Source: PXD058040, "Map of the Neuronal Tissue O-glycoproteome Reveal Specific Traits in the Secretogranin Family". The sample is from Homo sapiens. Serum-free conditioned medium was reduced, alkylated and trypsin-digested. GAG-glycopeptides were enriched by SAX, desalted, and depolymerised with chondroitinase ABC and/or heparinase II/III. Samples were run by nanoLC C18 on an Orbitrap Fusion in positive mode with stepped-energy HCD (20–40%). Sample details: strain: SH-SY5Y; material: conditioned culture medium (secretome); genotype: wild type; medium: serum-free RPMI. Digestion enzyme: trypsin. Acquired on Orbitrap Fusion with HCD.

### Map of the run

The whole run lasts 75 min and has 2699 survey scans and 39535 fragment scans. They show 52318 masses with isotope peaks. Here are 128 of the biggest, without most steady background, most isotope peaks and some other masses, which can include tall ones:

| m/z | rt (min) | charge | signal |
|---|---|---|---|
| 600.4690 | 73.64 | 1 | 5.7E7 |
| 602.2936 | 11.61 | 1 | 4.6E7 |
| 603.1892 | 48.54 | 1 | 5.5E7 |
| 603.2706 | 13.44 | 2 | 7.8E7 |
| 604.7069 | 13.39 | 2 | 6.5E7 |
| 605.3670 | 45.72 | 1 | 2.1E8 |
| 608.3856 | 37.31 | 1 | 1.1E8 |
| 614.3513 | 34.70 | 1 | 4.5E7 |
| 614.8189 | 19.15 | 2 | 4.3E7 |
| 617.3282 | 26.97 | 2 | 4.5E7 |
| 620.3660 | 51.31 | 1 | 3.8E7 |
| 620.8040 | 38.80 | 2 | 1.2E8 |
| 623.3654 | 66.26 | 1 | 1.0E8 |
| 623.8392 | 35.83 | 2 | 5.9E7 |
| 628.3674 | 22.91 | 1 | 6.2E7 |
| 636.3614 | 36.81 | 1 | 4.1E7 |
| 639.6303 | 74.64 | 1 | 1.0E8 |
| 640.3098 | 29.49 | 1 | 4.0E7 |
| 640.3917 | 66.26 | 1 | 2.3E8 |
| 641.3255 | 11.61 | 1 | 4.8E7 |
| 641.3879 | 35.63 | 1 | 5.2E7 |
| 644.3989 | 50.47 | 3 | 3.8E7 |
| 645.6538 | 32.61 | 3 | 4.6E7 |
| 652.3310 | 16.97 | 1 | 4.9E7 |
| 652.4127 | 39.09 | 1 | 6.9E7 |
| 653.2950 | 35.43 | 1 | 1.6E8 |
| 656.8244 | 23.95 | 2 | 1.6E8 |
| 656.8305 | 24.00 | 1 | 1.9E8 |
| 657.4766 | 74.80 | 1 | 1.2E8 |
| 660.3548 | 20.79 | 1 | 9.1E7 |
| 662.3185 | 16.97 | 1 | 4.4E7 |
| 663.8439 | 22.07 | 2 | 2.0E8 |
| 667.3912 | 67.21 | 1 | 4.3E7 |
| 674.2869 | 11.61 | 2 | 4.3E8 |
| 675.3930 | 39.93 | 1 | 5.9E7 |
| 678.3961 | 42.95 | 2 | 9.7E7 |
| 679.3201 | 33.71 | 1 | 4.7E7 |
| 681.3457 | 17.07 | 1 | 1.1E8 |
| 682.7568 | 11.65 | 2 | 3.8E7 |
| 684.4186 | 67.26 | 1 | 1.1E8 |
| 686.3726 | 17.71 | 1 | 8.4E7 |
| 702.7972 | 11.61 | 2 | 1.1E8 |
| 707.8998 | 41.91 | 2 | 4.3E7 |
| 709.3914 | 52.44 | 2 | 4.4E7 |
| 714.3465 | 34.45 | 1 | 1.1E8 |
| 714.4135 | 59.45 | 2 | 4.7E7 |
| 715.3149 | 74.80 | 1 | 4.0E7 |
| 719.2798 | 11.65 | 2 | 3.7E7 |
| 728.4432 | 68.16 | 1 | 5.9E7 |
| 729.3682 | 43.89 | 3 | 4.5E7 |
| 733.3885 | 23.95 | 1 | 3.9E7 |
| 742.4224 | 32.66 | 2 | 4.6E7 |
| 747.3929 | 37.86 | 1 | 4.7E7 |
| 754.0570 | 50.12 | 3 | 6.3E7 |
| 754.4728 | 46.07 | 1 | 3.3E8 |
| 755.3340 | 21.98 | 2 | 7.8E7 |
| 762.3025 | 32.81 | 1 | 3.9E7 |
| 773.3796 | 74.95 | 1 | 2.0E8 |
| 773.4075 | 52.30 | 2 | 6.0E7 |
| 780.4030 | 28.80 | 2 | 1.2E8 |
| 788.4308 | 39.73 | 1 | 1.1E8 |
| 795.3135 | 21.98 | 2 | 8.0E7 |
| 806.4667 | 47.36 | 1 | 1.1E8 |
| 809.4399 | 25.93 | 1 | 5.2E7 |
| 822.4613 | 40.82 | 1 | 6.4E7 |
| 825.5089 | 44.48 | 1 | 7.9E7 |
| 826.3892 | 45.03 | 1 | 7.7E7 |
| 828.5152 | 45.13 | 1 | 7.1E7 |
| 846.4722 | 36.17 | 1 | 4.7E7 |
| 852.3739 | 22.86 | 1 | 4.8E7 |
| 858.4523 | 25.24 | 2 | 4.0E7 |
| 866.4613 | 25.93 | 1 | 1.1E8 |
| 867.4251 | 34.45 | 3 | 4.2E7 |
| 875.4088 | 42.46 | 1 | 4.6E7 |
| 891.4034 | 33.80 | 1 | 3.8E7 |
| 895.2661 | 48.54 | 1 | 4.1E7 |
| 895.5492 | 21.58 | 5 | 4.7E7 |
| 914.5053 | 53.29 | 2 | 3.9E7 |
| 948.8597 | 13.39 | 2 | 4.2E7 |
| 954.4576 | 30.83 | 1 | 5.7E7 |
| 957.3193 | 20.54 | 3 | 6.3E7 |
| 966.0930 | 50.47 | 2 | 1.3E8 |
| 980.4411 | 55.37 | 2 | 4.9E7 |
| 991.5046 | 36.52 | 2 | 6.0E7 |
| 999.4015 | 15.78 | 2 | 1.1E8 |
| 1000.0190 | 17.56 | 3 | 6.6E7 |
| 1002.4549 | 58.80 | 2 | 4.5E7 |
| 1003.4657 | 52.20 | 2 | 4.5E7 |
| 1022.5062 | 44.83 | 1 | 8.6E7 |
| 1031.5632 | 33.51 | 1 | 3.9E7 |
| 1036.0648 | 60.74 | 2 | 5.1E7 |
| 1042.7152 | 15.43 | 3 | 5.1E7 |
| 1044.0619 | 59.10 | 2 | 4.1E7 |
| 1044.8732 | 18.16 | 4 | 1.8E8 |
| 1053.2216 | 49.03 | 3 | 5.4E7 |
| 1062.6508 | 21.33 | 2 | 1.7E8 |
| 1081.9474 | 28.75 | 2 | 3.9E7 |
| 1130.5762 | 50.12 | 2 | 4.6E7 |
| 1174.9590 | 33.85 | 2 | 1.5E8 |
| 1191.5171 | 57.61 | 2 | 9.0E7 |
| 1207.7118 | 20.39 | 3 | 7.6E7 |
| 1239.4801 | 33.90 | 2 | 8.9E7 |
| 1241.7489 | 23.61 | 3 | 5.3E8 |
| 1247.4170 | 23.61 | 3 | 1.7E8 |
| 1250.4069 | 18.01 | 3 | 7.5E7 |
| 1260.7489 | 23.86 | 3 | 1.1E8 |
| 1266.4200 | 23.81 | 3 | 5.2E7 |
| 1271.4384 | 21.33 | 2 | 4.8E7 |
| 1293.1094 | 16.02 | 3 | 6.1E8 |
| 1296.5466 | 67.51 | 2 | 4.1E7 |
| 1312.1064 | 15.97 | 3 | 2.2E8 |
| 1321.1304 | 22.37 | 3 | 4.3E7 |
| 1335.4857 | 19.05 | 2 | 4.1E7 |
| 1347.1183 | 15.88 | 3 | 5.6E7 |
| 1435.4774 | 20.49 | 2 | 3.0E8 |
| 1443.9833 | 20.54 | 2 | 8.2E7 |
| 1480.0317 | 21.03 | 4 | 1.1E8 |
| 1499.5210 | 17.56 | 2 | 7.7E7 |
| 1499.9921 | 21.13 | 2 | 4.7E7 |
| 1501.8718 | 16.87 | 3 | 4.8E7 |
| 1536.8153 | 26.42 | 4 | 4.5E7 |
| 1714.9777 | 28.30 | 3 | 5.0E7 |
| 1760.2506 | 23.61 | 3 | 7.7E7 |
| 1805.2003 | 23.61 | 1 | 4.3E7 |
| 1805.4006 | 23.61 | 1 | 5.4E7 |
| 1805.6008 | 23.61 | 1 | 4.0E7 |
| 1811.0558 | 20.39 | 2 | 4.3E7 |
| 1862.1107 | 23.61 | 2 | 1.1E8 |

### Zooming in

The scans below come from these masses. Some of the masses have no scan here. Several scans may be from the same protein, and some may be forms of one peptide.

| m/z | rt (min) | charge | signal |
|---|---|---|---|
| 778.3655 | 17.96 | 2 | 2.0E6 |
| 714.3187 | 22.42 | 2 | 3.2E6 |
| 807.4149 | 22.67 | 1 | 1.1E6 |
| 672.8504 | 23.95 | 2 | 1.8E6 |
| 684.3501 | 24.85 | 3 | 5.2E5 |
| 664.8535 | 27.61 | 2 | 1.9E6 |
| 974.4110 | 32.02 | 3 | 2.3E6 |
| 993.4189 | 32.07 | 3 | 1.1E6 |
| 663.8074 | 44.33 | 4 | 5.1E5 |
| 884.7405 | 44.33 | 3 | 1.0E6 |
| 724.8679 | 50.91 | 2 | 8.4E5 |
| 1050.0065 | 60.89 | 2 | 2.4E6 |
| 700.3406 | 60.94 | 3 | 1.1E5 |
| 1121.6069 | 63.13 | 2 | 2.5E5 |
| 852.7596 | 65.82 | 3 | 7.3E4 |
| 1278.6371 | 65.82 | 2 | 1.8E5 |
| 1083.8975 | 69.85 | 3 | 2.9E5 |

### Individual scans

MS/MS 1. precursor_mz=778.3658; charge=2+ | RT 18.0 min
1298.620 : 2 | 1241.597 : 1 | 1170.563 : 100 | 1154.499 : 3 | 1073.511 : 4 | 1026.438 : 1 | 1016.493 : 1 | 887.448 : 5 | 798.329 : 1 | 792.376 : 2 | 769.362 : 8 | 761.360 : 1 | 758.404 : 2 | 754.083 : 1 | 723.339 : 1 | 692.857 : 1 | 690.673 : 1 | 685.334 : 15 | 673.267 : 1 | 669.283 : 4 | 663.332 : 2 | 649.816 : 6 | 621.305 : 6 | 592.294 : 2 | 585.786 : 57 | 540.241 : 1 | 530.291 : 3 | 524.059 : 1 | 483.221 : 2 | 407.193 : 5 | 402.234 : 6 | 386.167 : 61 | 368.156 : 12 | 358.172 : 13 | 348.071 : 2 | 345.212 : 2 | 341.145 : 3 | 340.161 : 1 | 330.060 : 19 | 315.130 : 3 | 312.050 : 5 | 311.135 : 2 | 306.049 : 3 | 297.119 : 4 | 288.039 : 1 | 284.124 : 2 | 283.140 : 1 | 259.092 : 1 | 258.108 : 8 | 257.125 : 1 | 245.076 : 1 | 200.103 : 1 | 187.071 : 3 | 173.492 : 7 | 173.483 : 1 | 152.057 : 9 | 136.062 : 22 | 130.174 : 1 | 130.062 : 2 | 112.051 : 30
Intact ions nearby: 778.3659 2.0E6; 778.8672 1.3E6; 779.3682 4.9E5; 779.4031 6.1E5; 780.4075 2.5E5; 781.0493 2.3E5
Interpreted peaks: 187.071 (b2); 200.103 (internal AGA); 245.076 (internal ED); 258.108 (b3); 259.092 (internal EE); 283.140 (internal QGP); 284.124 (internal PGE); 297.119 (b4-H2O); 315.130 (b4); 345.212 (y3); 358.172 (a5); 368.156 (b5-H2O); 386.167 (b5); 402.234 (y4); 483.221 (b6); 530.291 (y5); 540.241 (b7); 585.786 (y11 2+); 621.305 (y12 2+); 649.816 (y13 2+); 669.283 (b8); 685.334 (y14 2+); 758.404 (y7); 769.362 (p-H2O 2+); 798.329 (b9); 887.448 (y8); 1016.493 (y9); 1026.438 (b11); 1073.511 (y10); 1154.499 (b12); 1170.563 (y11); 1241.597 (y12); 1298.620 (y13)
Best hit: GEAGAPGEEDIQGPTK (0.99)
From: Secretogranin-1 (CHGB, P05060)

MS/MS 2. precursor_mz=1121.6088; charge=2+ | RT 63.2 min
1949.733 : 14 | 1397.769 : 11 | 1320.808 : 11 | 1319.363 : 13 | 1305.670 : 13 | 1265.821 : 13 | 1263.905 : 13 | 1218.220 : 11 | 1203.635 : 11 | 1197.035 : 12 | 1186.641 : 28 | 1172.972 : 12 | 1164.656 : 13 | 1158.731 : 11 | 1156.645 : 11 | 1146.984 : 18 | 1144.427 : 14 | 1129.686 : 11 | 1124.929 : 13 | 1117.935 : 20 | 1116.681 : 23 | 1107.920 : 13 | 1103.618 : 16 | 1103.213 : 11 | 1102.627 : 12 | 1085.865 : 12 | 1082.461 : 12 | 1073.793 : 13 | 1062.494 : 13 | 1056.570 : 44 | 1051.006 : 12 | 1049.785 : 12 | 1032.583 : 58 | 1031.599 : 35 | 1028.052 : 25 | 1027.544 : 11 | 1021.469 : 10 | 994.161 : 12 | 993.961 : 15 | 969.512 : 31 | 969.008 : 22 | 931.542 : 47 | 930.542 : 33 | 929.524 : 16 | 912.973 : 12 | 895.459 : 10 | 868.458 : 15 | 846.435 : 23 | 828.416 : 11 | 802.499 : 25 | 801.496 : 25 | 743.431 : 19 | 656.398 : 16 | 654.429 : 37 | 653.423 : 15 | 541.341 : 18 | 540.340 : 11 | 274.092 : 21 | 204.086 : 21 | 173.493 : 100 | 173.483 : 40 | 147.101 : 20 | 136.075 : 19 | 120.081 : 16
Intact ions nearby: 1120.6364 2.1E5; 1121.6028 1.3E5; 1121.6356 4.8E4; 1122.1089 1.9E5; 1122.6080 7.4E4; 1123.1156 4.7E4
Interpreted peaks: 120.081 (imm(F)); 656.398 (y7); 743.431 (y8); 846.435 (b8); 1056.570 (y11); 1186.641 (b11)
Best hit: SIDNGIFVQLVQANSPASLVGL (0.60)
From: Syntenin-1 (SDCBP, O00560), if the peptide is right

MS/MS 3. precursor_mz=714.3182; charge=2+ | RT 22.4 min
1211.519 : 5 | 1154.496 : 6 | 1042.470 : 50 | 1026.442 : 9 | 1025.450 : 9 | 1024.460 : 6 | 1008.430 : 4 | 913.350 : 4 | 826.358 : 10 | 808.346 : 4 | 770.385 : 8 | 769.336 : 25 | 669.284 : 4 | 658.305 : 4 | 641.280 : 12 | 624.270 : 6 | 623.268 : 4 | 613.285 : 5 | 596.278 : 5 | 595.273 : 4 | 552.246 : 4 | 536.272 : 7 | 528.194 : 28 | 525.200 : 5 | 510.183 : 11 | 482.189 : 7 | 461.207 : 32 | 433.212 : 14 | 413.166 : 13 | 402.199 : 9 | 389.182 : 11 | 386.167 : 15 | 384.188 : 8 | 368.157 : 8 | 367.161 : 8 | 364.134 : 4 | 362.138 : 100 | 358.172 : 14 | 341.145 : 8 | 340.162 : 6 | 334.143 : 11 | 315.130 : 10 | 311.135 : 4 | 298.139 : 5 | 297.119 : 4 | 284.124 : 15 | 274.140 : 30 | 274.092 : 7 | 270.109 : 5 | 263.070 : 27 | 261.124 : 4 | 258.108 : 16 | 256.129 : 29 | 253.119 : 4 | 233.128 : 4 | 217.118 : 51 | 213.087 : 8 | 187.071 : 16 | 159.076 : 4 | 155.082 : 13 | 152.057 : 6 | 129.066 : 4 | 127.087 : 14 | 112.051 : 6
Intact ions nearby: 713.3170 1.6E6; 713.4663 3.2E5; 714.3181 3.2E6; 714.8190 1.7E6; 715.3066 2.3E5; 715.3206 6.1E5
Against scan 1, this peptide measures about 128.10 Da lighter. The peaks in common include scan 1's b2, b3, b4, b5, b8, b11 and b12. Moved by the same mass: that scan's y3 to 217.118 (y2 here), y4 to 274.140 (y3 here), y5 to 402.199 (y4 here), y11 to 1042.470 (y10 here).
Interpreted peaks: 159.076 (a2); 187.071 (b2); 217.118 (y2); 256.129 (y3-H2O); 258.108 (b3); 274.140 (y3); 284.124 (internal PGE); 297.119 (b4-H2O); 315.130 (b4); 358.172 (a5); 368.157 (b5-H2O); 384.188 (y4-H2O); 386.167 (b5); 402.199 (y4); 413.166 (internal PGEE); 528.194 (internal PGEED); 613.285 (y6-NH3); 641.280 (internal PGEEDI); 669.284 (b8); 913.350 (b10); 1008.430 (b11-H2O); 1024.460 (y10-H2O); 1025.450 (y10-NH3); 1026.442 (b11); 1042.470 (y10); 1154.496 (b12); 1211.519 (b13)
Best hit: GEAGAPGEEDIQGPT (0.99)
From: Secretogranin-1 (CHGB, P05060)

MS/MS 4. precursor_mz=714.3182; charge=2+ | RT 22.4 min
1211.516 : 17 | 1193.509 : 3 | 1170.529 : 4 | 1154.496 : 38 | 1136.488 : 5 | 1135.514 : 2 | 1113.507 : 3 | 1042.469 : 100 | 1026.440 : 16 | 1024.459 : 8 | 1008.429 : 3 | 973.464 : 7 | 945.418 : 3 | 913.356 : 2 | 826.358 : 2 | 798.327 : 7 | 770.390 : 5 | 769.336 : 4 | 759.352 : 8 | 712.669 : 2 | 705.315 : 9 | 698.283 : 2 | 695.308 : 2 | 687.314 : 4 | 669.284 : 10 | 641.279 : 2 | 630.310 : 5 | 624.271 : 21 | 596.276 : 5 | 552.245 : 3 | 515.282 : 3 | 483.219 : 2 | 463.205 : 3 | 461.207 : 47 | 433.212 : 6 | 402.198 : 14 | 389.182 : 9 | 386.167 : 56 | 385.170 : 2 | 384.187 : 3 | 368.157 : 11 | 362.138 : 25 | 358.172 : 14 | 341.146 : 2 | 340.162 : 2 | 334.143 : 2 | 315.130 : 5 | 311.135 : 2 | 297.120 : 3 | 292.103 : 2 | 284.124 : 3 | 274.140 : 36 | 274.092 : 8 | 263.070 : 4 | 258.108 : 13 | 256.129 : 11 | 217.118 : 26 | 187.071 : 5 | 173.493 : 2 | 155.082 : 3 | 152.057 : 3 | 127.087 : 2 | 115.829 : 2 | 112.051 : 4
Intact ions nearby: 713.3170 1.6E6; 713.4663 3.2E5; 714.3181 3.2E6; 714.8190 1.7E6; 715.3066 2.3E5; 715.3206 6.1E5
Same precursor as scan 3 and at about the same time. Shared peaks include that scan's b10, b11, b12, b13, y2, y3, y4 and y10.
Interpreted peaks: 127.087 (internal PG-CO); 155.082 (internal PG); 187.071 (b2); 217.118 (y2); 256.129 (y3-H2O); 258.108 (b3); 274.140 (y3); 284.124 (internal PGE); 297.120 (b4-H2O); 315.130 (b4); 358.172 (a5); 368.157 (b5-H2O); 384.187 (y4-H2O); 385.170 (y4-NH3); 386.167 (b5); 402.198 (y4); 483.219 (b6); 515.282 (y5); 630.310 (y6); 641.279 (internal PGEEDI); 669.284 (b8); 705.315 (p-H2O 2+); 759.352 (y7); 798.327 (b9); 913.356 (b10); 945.418 (y9); 1008.429 (b11-H2O); 1024.459 (y10-H2O); 1026.440 (b11); 1042.469 (y10); 1113.507 (y11); 1136.488 (b12-H2O); 1154.496 (b12); 1170.529 (y12); 1193.509 (b13-H2O); 1211.516 (b13)
Best hit: GEAGAPGEEDIQGPT (0.99)
From: Secretogranin-1 (CHGB, P05060)

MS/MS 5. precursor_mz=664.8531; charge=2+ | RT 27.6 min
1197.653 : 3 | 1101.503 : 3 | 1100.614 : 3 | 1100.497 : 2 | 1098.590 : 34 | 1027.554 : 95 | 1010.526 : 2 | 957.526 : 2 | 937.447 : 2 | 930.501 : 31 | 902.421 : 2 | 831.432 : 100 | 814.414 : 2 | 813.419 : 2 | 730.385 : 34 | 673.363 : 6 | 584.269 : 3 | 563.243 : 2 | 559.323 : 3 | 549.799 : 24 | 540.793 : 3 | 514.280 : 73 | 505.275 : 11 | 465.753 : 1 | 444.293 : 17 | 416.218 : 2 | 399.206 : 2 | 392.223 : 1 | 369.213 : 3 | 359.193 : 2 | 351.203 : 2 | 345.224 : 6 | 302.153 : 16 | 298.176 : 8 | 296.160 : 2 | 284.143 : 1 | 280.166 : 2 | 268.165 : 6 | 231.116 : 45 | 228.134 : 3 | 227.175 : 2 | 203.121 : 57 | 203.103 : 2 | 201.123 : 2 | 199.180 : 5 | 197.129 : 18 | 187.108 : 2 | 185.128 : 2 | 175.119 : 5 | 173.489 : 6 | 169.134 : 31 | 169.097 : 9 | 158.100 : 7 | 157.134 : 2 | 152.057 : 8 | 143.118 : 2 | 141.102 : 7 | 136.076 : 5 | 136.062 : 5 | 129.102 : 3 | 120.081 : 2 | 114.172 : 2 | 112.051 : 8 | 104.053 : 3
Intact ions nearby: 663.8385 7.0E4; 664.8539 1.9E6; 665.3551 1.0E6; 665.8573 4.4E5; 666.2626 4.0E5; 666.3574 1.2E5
Interpreted peaks: 104.053 (imm(M)); 141.102 (internal AP-CO); 169.097 (internal AP); 169.134 (internal PV-CO); 175.119 (y1); 197.129 (internal PV); 201.123 (internal VT); 203.121 (a2); 231.116 (b2); 268.165 (internal VAP); 280.166 (internal PVT-H2O); 284.143 (b3-H2O); 298.176 (internal PVT); 302.153 (b3); 345.224 (y3); 369.213 (internal APVT); 399.206 (b4); 416.218 (y8 2+); 444.293 (y4); 465.753 (y9 2+); 505.275 (y10-H2O 2+); 514.280 (y10 2+); 540.793 (y11-H2O 2+); 549.799 (y11 2+); 559.323 (y5); 584.269 (internal PVTGND); 673.363 (y6); 730.385 (y7); 813.419 (y8-H2O); 831.432 (y8); 930.501 (y9); 1010.526 (y10-NH3); 1027.554 (y10); 1098.590 (y11); 1197.653 (y12)
Best hit: MVAPVTGNDVGIR (0.99)
From: Syntenin-1 (SDCBP, O00560)

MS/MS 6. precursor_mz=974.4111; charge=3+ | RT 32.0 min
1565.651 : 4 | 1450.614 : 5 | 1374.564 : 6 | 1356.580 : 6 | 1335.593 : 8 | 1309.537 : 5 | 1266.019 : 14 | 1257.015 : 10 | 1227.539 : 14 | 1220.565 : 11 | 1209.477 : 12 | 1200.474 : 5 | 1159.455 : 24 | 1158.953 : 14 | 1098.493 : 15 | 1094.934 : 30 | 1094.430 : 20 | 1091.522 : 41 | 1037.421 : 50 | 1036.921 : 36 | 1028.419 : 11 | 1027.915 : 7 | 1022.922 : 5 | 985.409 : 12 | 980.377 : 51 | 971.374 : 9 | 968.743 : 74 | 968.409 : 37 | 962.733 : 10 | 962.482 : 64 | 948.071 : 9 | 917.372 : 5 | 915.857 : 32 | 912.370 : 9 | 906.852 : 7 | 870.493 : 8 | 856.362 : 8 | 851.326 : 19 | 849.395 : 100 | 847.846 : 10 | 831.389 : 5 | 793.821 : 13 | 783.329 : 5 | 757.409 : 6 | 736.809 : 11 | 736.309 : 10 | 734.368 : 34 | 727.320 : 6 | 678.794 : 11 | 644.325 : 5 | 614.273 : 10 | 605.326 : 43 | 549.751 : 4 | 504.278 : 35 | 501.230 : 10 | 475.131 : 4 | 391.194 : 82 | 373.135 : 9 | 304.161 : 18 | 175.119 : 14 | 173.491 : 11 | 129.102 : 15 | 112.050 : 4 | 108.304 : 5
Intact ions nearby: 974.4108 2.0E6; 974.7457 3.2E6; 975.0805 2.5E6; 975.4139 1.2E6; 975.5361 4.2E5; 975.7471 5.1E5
Interpreted peaks: 175.119 (y1); 304.161 (y2); 373.135 (b4); 391.194 (y3); 475.131 (internal EDDD); 501.230 (b5); 504.278 (y4); 549.751 (b10 2+); 605.326 (y5); 614.273 (b11 2+); 678.794 (b12 2+); 727.320 (b7); 734.368 (y6); 736.309 (b13 2+); 736.809 (b13 2+ M+1); 783.329 (y13 2+); 793.821 (b14 2+); 831.389 (y7-H2O); 847.846 (y14 2+); 849.395 (y7); 851.326 (b15 2+); 856.362 (b8); 906.852 (b16-H2O 2+); 912.370 (y15 2+); 915.857 (b16 2+); 962.482 (y8); 968.409 (p-H2O 3+); 968.743 (p-NH3 3+); 971.374 (b17-H2O 2+); 980.377 (b17 2+); 985.409 (b9); 1027.915 (b18-H2O 2+); 1028.419 (b18-H2O 2+ M+1); 1036.921 (b18 2+); 1037.421 (b18 2+ M+1); 1091.522 (y9); 1094.430 (b19 2+); 1094.934 (b19 2+ M+1); 1098.493 (b10); 1158.953 (b20 2+); 1159.455 (b20 2+ M+1); 1200.474 (b21-H2O 2+); 1209.477 (b21 2+); 1220.565 (y10); 1227.539 (b11); 1257.015 (b22-H2O 2+); 1266.019 (b22 2+); 1309.537 (b23 2+); 1335.593 (y11); 1356.580 (b12); 1450.614 (y12); 1565.651 (y13)
Best hit: GDAEKPEEELEEDDDEELDETLSER (0.99)
From: Mitochondrial import receptor subunit TOM22 homolog (TOMM22, Q9NS69)

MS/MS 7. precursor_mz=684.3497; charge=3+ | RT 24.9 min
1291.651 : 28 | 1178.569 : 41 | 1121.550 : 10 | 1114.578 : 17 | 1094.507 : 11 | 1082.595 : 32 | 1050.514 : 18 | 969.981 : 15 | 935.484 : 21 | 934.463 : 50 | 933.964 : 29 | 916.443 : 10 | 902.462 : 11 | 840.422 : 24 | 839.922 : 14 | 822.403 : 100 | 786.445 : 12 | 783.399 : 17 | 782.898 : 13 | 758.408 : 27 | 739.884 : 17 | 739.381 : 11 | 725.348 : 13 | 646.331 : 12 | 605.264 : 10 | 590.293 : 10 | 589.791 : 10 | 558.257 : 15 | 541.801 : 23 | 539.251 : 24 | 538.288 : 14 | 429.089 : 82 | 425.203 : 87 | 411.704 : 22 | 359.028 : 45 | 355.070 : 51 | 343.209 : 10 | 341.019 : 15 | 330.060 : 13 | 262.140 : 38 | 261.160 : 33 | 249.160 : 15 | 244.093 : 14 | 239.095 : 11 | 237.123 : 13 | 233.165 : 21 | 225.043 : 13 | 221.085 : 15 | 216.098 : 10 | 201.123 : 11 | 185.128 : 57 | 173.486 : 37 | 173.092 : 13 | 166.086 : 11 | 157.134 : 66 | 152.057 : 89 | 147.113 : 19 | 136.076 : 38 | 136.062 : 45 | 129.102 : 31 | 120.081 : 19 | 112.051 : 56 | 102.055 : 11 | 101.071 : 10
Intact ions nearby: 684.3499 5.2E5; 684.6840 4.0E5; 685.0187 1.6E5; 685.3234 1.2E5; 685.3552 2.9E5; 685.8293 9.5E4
Interpreted peaks: 102.055 (imm(E)); 129.102 (y1-H2O); 147.113 (y1); 157.134 (a2); 185.128 (b2); 244.093 (internal GAD); 411.704 (y7 2+); 589.791 (y11 2+); 590.293 (y11 2+ M+1); 646.331 (y12 2+); 725.348 (y6); 739.381 (y14 2+); 739.884 (y14 2+ M+1); 758.408 (y7-CH4SO); 782.898 (y15 2+); 783.399 (y15 2+ M+1); 822.403 (y7); 839.922 (y16 2+); 840.422 (y16 2+ M+1); 933.964 (y18 2+); 934.463 (y18 2+ M+1); 935.484 (y8); 1050.514 (y9); 1114.578 (y11-CH4SO); 1121.550 (y10); 1178.569 (y11); 1291.651 (y12)
Best hit: LASTNSSVLGADLPSSM(+15.99)KEK (0.99)
From: Treacle protein (TCOF1, Q13428)

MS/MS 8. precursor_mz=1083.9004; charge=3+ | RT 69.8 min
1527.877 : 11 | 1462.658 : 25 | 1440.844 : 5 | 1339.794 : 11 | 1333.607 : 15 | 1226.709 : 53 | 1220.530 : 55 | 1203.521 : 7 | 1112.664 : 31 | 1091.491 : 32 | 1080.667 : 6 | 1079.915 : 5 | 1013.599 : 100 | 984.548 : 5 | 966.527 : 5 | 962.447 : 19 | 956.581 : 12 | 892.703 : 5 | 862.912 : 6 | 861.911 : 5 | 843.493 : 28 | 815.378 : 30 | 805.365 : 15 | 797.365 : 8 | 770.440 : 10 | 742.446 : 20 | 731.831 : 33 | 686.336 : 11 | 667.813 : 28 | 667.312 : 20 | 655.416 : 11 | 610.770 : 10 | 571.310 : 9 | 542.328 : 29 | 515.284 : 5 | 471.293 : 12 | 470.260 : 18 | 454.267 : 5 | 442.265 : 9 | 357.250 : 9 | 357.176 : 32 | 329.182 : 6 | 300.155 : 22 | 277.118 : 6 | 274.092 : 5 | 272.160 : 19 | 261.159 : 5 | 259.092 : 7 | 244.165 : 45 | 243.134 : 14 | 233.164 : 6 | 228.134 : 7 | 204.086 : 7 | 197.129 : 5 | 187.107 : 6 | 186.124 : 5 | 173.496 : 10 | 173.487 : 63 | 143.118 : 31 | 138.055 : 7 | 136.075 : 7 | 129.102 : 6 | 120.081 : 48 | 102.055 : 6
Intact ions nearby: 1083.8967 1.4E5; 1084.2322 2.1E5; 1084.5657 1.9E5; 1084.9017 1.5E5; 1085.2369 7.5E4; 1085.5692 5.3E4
Interpreted peaks: 102.055 (imm(E)); 120.081 (imm(F)); 129.102 (y1-H2O); 143.118 (a1); 228.134 (internal IN); 233.164 (internal FL-CO); 243.134 (internal EL); 244.165 (y2); 259.092 (internal EE); 261.159 (internal FL); 272.160 (a2); 277.118 (internal EF); 300.155 (b2); 329.182 (a3); 357.176 (b3); 357.250 (y3); 442.265 (a4); 454.267 (y4-NH3); 470.260 (b4); 471.293 (y4); 542.328 (y5); 571.310 (b5); 655.416 (y6); 686.336 (b6); 742.446 (y7); 797.365 (b7-H2O); 815.378 (b7); 843.493 (y8); 956.581 (y9); 962.447 (b8); 1013.599 (y10); 1091.491 (b9); 1112.664 (y11); 1220.530 (b10); 1226.709 (y12); 1333.607 (b11); 1339.794 (y13); 1440.844 (y14); 1462.658 (b12); 1527.877 (y15)
Best hit: (+57.02)-LEGLTDEFEELEFLSTINVGLTSIANLPK (0.55); else LE(+57.02)GLTDEFEELEFLSTINVGLTSIANLPK (0.05)
The peaks do not settle the modification site.
From: Acidic leucine-rich nuclear phosphoprotein 32 family member A (ANP32A, P39687), if the peptide is right

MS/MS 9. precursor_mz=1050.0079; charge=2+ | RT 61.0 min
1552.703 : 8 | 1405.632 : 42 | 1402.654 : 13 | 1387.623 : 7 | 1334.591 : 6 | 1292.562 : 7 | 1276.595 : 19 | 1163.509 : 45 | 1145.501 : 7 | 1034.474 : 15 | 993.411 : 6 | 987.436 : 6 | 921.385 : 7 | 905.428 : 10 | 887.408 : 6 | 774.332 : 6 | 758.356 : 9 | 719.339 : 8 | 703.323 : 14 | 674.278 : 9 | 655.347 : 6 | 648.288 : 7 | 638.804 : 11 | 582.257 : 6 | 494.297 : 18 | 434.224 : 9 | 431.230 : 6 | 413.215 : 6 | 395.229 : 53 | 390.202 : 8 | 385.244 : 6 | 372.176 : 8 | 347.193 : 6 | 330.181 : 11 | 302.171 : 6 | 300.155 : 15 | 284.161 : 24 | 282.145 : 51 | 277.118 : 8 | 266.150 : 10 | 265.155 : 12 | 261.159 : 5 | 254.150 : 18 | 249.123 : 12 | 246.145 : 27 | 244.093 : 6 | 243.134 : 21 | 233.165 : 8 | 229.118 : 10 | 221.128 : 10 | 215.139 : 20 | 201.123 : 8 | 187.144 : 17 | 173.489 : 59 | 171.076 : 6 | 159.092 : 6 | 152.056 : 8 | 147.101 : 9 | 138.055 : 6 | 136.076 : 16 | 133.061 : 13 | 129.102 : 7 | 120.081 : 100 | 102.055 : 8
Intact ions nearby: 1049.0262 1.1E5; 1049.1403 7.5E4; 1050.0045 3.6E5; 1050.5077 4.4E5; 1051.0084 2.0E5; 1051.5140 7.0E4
Interpreted peaks: 102.055 (imm(E)); 120.081 (imm(F)); 133.061 (y1); 201.123 (internal LS); 215.139 (a2); 229.118 (y2-NH3); 233.165 (internal FL-CO); 243.134 (b2); 246.145 (y2); 249.123 (internal EF-CO); 261.159 (internal FL); 277.118 (internal EF); 282.145 (b3-H2O); 284.161 (internal LST-H2O); 300.155 (b3); 302.171 (internal LST); 347.193 (y3); 372.176 (internal EEL); 390.202 (internal LEF); 395.229 (b4-H2O); 434.224 (y4); 758.356 (b7); 887.408 (b8-H2O); 905.428 (b8); 1034.474 (b9); 1145.501 (b10-H2O); 1163.509 (b10); 1276.595 (b11); 1387.623 (b12-H2O); 1405.632 (b12); 1552.703 (b13)
Best hit: LEGLTDEFEELEFLSTIN (0.99)
From: Acidic leucine-rich nuclear phosphoprotein 32 family member A (ANP32A, P39687)

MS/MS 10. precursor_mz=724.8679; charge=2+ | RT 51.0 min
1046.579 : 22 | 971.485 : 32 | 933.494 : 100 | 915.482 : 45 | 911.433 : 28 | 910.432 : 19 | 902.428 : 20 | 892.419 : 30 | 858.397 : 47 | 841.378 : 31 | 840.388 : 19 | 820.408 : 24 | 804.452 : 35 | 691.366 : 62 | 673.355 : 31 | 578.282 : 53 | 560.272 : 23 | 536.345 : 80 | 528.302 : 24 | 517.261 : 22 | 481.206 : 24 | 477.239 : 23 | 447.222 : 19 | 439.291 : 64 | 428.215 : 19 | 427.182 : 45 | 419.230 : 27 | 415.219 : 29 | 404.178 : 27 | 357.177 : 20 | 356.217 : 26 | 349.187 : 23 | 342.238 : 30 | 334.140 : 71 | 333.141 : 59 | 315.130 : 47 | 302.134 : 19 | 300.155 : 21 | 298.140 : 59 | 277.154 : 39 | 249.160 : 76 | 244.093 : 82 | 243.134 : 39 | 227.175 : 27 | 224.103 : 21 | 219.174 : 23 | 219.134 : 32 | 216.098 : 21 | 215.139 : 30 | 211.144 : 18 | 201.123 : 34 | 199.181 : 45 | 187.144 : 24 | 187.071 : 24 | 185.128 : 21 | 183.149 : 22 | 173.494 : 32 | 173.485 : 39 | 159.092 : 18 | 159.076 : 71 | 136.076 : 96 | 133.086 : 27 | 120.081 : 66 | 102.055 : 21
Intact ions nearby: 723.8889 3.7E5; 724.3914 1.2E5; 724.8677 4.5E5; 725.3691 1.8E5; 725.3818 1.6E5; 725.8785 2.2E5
Interpreted peaks: 159.092 (imm(W)); 199.181 (a2); 201.123 (y2-H2O); 219.134 (y2); 227.175 (b2); 840.388 (b7-H2O); 841.378 (b7-NH3); 858.397 (b7); 971.485 (b8)
Best hit: LLDNWDTLASTLS (0.80)
From: Apolipoprotein A-I (APOA1, P15497, Bos taurus), a common contaminant, if the peptide is right

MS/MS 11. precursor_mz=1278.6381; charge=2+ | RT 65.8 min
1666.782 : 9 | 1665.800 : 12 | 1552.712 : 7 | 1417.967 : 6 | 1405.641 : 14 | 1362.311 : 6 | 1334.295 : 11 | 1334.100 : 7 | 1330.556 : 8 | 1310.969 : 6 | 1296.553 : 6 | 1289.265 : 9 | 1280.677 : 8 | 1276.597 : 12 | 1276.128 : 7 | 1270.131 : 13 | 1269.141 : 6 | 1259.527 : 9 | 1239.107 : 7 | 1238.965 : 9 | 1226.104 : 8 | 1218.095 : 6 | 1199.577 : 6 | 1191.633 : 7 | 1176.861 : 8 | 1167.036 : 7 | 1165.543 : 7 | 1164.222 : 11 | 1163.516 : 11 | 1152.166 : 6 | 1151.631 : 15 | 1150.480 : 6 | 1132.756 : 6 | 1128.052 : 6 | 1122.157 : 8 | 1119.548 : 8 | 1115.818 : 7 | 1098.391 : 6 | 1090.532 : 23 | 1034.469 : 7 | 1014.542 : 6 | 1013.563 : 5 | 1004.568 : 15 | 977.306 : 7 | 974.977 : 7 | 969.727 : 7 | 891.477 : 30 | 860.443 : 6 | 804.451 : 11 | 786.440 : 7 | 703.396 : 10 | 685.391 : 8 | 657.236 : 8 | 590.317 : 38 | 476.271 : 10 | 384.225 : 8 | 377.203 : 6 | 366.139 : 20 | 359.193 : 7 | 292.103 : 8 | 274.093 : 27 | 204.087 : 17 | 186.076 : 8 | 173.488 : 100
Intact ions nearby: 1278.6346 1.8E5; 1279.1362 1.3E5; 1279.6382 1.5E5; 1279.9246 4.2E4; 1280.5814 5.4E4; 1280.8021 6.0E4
Compared with scan 9, the neutral mass is about 457.26 Da heavier. Recurring here: that scan's b9, b10, b11, b12 and b13. Moved by the same mass: that scan's y1 to 590.317 (y6 here), y2 to 703.396 (y7 here), y3 to 804.451 (y8 here), y4 to 891.477 (y9 here).
Interpreted peaks: 359.193 (y4-H2O); 377.203 (y4); 384.225 (internal INVG); 476.271 (y5); 590.317 (y6); 685.391 (y7-H2O); 703.396 (y7); 786.440 (y8-H2O); 804.451 (y8); 891.477 (y9); 1004.568 (y10); 1034.469 (b9); 1151.631 (y11); 1163.516 (b10); 1270.131 (p-NH3 2+); 1276.597 (b11); 1280.677 (y12); 1405.641 (b12); 1552.712 (b13); 1665.800 (b14)
Best hit: LEGLTDEFEELEFLSTINVGLTS (0.99)
From: Acidic leucine-rich nuclear phosphoprotein 32 family member A (ANP32A, P39687)

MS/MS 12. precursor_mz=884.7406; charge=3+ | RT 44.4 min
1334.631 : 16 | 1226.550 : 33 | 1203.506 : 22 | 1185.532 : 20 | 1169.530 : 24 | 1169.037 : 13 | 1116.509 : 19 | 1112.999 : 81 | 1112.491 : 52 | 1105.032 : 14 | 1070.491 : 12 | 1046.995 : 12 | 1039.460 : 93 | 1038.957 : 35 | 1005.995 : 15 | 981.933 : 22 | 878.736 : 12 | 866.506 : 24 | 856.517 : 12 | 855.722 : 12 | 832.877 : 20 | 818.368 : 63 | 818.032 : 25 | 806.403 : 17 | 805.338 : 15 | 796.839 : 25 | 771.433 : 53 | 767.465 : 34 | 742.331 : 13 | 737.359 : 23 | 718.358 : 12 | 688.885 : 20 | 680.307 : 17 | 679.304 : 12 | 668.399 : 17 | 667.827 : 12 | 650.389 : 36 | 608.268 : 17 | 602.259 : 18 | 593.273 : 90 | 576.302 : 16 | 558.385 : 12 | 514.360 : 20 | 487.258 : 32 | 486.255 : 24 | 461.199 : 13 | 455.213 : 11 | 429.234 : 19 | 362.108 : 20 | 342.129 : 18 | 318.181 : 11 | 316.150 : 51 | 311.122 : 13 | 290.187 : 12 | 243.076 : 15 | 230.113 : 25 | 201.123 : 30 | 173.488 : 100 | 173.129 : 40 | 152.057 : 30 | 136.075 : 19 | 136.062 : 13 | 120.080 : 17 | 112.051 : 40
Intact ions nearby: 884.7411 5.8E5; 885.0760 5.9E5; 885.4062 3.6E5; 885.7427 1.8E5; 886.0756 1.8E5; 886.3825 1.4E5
Interpreted peaks: 120.080 (imm(F)); 136.075 (imm(Y)); 173.129 (a2); 201.123 (b2); 316.150 (b3); 429.234 (b4); 576.302 (b5); 806.403 (y13 2+); 818.032 (y19 3+); 818.368 (y19 3+ M+1); 878.736 (p-H2O 3+); 981.933 (y15 2+); 1038.957 (y16 2+); 1112.491 (y17 2+); 1112.999 (y17 2+ M+1); 1169.037 (y18 2+); 1169.530 (y18 2+ M+1); 1226.550 (y19 2+)
Best hit: SLDLFNC(+119.00)EVTNLNDYRENVFK (0.35)
From: Acidic leucine-rich nuclear phosphoprotein 32 family member A (ANP32A, P39687), if the peptide is right

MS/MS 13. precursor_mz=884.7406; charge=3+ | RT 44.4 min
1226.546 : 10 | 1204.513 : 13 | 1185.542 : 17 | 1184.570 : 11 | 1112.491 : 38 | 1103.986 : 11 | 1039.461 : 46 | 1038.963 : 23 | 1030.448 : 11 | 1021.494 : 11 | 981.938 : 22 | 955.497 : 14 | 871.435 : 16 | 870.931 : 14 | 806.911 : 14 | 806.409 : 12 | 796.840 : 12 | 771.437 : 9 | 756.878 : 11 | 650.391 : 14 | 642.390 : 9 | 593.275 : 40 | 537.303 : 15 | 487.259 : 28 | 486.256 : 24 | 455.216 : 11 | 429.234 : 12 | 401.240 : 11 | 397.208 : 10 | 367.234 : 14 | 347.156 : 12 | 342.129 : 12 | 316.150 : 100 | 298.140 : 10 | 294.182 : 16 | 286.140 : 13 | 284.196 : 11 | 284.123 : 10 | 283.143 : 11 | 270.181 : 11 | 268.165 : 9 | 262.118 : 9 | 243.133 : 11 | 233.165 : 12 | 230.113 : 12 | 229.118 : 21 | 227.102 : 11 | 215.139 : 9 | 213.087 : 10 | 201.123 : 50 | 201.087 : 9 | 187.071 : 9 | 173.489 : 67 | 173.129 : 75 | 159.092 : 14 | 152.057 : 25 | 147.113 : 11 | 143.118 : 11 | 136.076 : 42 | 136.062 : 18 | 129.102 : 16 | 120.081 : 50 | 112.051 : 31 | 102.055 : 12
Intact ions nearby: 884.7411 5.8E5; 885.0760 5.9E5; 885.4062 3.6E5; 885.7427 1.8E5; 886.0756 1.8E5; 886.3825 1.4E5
Interpreted peaks: 102.055 (imm(E)); 120.081 (imm(F)); 129.102 (y1-H2O); 136.076 (imm(Y)); 147.113 (y1); 173.129 (a2); 201.123 (b2); 229.118 (internal LD); 262.118 (internal FN); 294.182 (y2); 298.140 (b3-H2O); 316.150 (b3); 401.240 (a4); 429.234 (b4); 756.878 (y12 2+); 806.409 (y13 2+); 806.911 (y13 2+ M+1); 870.931 (y14 2+); 871.435 (y14 2+ M+1); 955.497 (y7); 981.938 (y15 2+); 1030.448 (y16-NH3 2+); 1038.963 (y16 2+); 1039.461 (y16 2+ M+1); 1103.986 (y17-NH3 2+); 1112.491 (y17 2+); 1184.570 (y9); 1226.546 (y19 2+)
Best hit: SLDLFNC(+119.00)EVTNLNDYRENVFK (0.90)
From: Acidic leucine-rich nuclear phosphoprotein 32 family member A (ANP32A, P39687)

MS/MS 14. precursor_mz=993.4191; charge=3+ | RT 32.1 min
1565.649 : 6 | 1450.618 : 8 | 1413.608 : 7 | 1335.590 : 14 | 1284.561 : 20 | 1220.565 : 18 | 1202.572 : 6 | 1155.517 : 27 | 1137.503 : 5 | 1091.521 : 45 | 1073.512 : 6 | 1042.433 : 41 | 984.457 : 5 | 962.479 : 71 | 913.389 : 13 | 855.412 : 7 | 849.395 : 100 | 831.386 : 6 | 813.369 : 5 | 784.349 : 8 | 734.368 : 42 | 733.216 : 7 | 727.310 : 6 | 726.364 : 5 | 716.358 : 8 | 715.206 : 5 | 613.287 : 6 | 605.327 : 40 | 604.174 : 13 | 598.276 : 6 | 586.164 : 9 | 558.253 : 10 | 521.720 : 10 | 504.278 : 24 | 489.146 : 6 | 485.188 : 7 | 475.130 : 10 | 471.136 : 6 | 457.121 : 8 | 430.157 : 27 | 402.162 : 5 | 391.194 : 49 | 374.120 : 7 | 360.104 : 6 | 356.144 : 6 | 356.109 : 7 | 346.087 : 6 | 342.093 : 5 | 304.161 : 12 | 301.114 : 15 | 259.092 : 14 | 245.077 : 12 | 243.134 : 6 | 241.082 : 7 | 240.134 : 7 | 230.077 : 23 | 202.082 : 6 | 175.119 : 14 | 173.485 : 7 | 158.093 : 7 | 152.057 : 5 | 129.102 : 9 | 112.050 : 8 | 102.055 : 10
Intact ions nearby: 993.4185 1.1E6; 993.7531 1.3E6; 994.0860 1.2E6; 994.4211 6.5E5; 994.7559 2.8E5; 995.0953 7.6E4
Against scan 6, the neutral mass is about 57.02 Da heavier. The peaks in common include scan 6's y6, y7, y8, y9, y10, y11, y12 and y13. Moved by the same mass: that scan's b4 to 430.157, b5 to 558.253, b7 to 784.349, b8 to 913.389, b9 to 1042.433.
Interpreted peaks: 102.055 (imm(E)); 158.093 (y1-NH3); 175.119 (y1); 202.082 (a2); 230.077 (b2); 241.082 (internal EE-H2O); 243.134 (internal EL); 245.077 (internal ED); 259.092 (internal EE); 301.114 (b3); 304.161 (y2); 342.093 (internal EDD-H2O); 346.087 (internal DDD); 356.109 (internal EED-H2O); 356.144 (internal PEE); 360.104 (internal EDD); 374.120 (internal EED); 391.194 (y3); 402.162 (a4); 430.157 (b4); 475.130 (internal EDDD); 485.188 (internal PEEE); 489.146 (internal EEDD); 504.278 (y4); 521.720 (b9 2+); 558.253 (b5); 598.276 (internal PEEEL); 605.327 (y5); 716.358 (y6-H2O); 727.310 (internal PEEELE); 734.368 (y6); 784.349 (b7); 831.386 (y7-H2O); 849.395 (y7); 913.389 (b8); 962.479 (y8); 1042.433 (b9); 1073.512 (y9-H2O); 1091.521 (y9); 1137.503 (b10-H2O); 1155.517 (b10); 1220.565 (y10); 1284.561 (b11); 1335.590 (y11); 1413.608 (b12); 1450.618 (y12); 1565.649 (y13)
Best hit: (+57.02)-GDAEKPEEELEEDDDEELDETLSER (0.70)
From: Mitochondrial import receptor subunit TOM22 homolog (TOMM22, Q9NS69), if the peptide is right

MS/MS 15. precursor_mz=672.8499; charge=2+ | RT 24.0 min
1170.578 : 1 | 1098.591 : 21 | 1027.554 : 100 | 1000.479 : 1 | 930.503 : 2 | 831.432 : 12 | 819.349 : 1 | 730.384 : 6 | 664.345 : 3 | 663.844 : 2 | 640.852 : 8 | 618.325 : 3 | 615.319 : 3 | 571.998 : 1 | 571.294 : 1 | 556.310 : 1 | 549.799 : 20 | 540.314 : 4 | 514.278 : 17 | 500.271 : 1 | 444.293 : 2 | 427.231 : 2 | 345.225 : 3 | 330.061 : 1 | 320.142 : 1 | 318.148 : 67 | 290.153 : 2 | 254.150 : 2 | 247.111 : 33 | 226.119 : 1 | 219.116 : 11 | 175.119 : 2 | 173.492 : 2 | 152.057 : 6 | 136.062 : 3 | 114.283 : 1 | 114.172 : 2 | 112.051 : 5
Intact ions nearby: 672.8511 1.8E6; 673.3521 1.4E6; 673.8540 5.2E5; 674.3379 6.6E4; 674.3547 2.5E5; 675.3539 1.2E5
Relative to scan 5, this peptide measures about 15.99 Da heavier. Shared peaks include that scan's y3, y4, y7, y8, y9, y10, y11 and y11 2+. Shifted by that mass: that scan's b2 to 247.111, b3 to 318.148.
Interpreted peaks: 175.119 (y1); 219.116 (a2); 247.111 (b2); 254.150 (b3-CH4SO); 290.153 (a3); 318.148 (b3); 345.225 (y3); 444.293 (y4); 549.799 (y11 2+); 615.319 (b6); 640.852 (p-CH4SO 2+); 663.844 (p-H2O 2+); 730.384 (y7); 831.432 (y8); 930.503 (y9); 1000.479 (b10); 1027.554 (y10); 1098.591 (y11); 1170.578 (b12)
Best hit: M(+15.99)VAPVTGNDVGIR (0.99)
From: Syntenin-1 (SDCBP, O00560)

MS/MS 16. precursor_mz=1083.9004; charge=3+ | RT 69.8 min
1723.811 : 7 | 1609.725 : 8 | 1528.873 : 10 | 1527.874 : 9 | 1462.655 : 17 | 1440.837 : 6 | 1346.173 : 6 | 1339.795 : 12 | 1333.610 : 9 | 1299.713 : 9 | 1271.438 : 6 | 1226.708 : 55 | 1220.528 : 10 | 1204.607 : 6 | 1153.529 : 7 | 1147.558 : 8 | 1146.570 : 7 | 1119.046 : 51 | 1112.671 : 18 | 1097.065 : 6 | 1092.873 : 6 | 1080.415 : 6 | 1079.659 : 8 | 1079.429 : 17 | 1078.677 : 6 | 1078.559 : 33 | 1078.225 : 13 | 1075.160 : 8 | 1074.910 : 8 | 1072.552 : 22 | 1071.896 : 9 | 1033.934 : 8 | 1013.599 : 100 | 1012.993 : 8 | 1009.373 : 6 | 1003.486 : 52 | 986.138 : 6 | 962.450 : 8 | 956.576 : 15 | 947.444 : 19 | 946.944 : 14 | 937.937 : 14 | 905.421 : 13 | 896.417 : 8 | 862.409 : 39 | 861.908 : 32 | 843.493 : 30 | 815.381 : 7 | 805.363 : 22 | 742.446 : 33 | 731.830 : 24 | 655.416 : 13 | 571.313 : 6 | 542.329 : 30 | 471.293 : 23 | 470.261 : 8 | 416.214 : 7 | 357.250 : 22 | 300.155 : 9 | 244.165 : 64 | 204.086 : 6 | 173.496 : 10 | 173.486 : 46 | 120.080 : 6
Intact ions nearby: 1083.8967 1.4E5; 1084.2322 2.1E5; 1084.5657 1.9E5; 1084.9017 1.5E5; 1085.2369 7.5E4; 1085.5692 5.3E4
Interpreted peaks: 120.080 (imm(F)); 244.165 (y2); 300.155 (b2); 357.250 (y3); 416.214 (internal STIN); 470.261 (b4); 471.293 (y4); 542.329 (y5); 571.313 (b5); 655.416 (y6); 742.446 (y7); 815.381 (b7); 843.493 (y8); 956.576 (y9); 962.450 (b8); 1013.599 (y10); 1078.225 (p-NH3 3+); 1078.559 (p-NH3 3+ M+1); 1112.671 (y11); 1220.528 (b10); 1226.708 (y12); 1333.610 (b11); 1339.795 (y13); 1440.837 (y14); 1462.655 (b12); 1527.874 (y15); 1528.873 (y15 M+1); 1609.725 (b13)
Best hit: LE(+57.02)GLTDEFEELEFLSTINVGLTSIANLPK (0.30); else (+57.02)-LEGLTDEFEELEFLSTINVGLTSIANLPK (0.10)
The peaks do not settle the modification site.
From: Acidic leucine-rich nuclear phosphoprotein 32 family member A (ANP32A, P39687), if the peptide is right

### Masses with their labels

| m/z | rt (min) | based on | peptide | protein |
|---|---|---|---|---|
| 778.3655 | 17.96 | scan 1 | GEAGAPGEEDIQGPTK | CHGB |
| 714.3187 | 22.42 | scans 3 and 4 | GEAGAPGEEDIQGPT | CHGB |
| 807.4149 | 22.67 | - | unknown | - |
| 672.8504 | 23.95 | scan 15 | M(+15.99)VAPVTGNDVGIR | SDCBP |
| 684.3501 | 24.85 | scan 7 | LASTNSSVLGADLPSSM(+15.99)KEK | TCOF1 |
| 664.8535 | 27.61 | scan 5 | MVAPVTGNDVGIR | SDCBP |
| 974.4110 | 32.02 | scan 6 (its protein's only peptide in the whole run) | GDAEKPEEELEEDDDEELDETLSER | TOMM22 (rests on one peptide) |
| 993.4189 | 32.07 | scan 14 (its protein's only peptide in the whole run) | (+57.02)-GDAEKPEEELEEDDDEELDETLSER (uncertain) | TOMM22, if the peptide is right (rests on one peptide) |
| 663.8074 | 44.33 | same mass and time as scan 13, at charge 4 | SLDLFNC(+119.00)EVTNLNDYRENVFK | ANP32A |
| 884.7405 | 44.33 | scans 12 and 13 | SLDLFNC(+119.00)EVTNLNDYRENVFK | ANP32A |
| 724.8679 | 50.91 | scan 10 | LLDNWDTLASTLS (uncertain) | APOA1 of Bos taurus, a contaminant, if the peptide is right |
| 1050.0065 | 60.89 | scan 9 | LEGLTDEFEELEFLSTIN | ANP32A |
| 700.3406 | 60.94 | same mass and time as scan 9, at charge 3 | LEGLTDEFEELEFLSTIN | ANP32A |
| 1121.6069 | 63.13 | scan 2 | SIDNGIFVQLVQANSPASLVGL (uncertain) | SDCBP, if the peptide is right |
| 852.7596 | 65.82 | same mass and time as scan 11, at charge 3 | LEGLTDEFEELEFLSTINVGLTS | ANP32A |
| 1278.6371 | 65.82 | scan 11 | LEGLTDEFEELEFLSTINVGLTS | ANP32A |
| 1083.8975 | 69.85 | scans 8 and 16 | (+57.02)-LEGLTDEFEELEFLSTINVGLTSIANLPK (uncertain) | ANP32A, if the peptide is right |

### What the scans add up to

- Scans 1, 3 and 4: 2 peptides of Secretogranin-1 (CHGB, P05060). These scans cover residues 102-117 of its 677 residues.
- Scans 9, 11 and 13: 3 peptides of Acidic leucine-rich nuclear phosphoprotein 32 family member A (ANP32A, P39687). These scans cover residues 34-56 and 117-137 of its 249 residues. Scans 8, 12 and 16 may belong here too.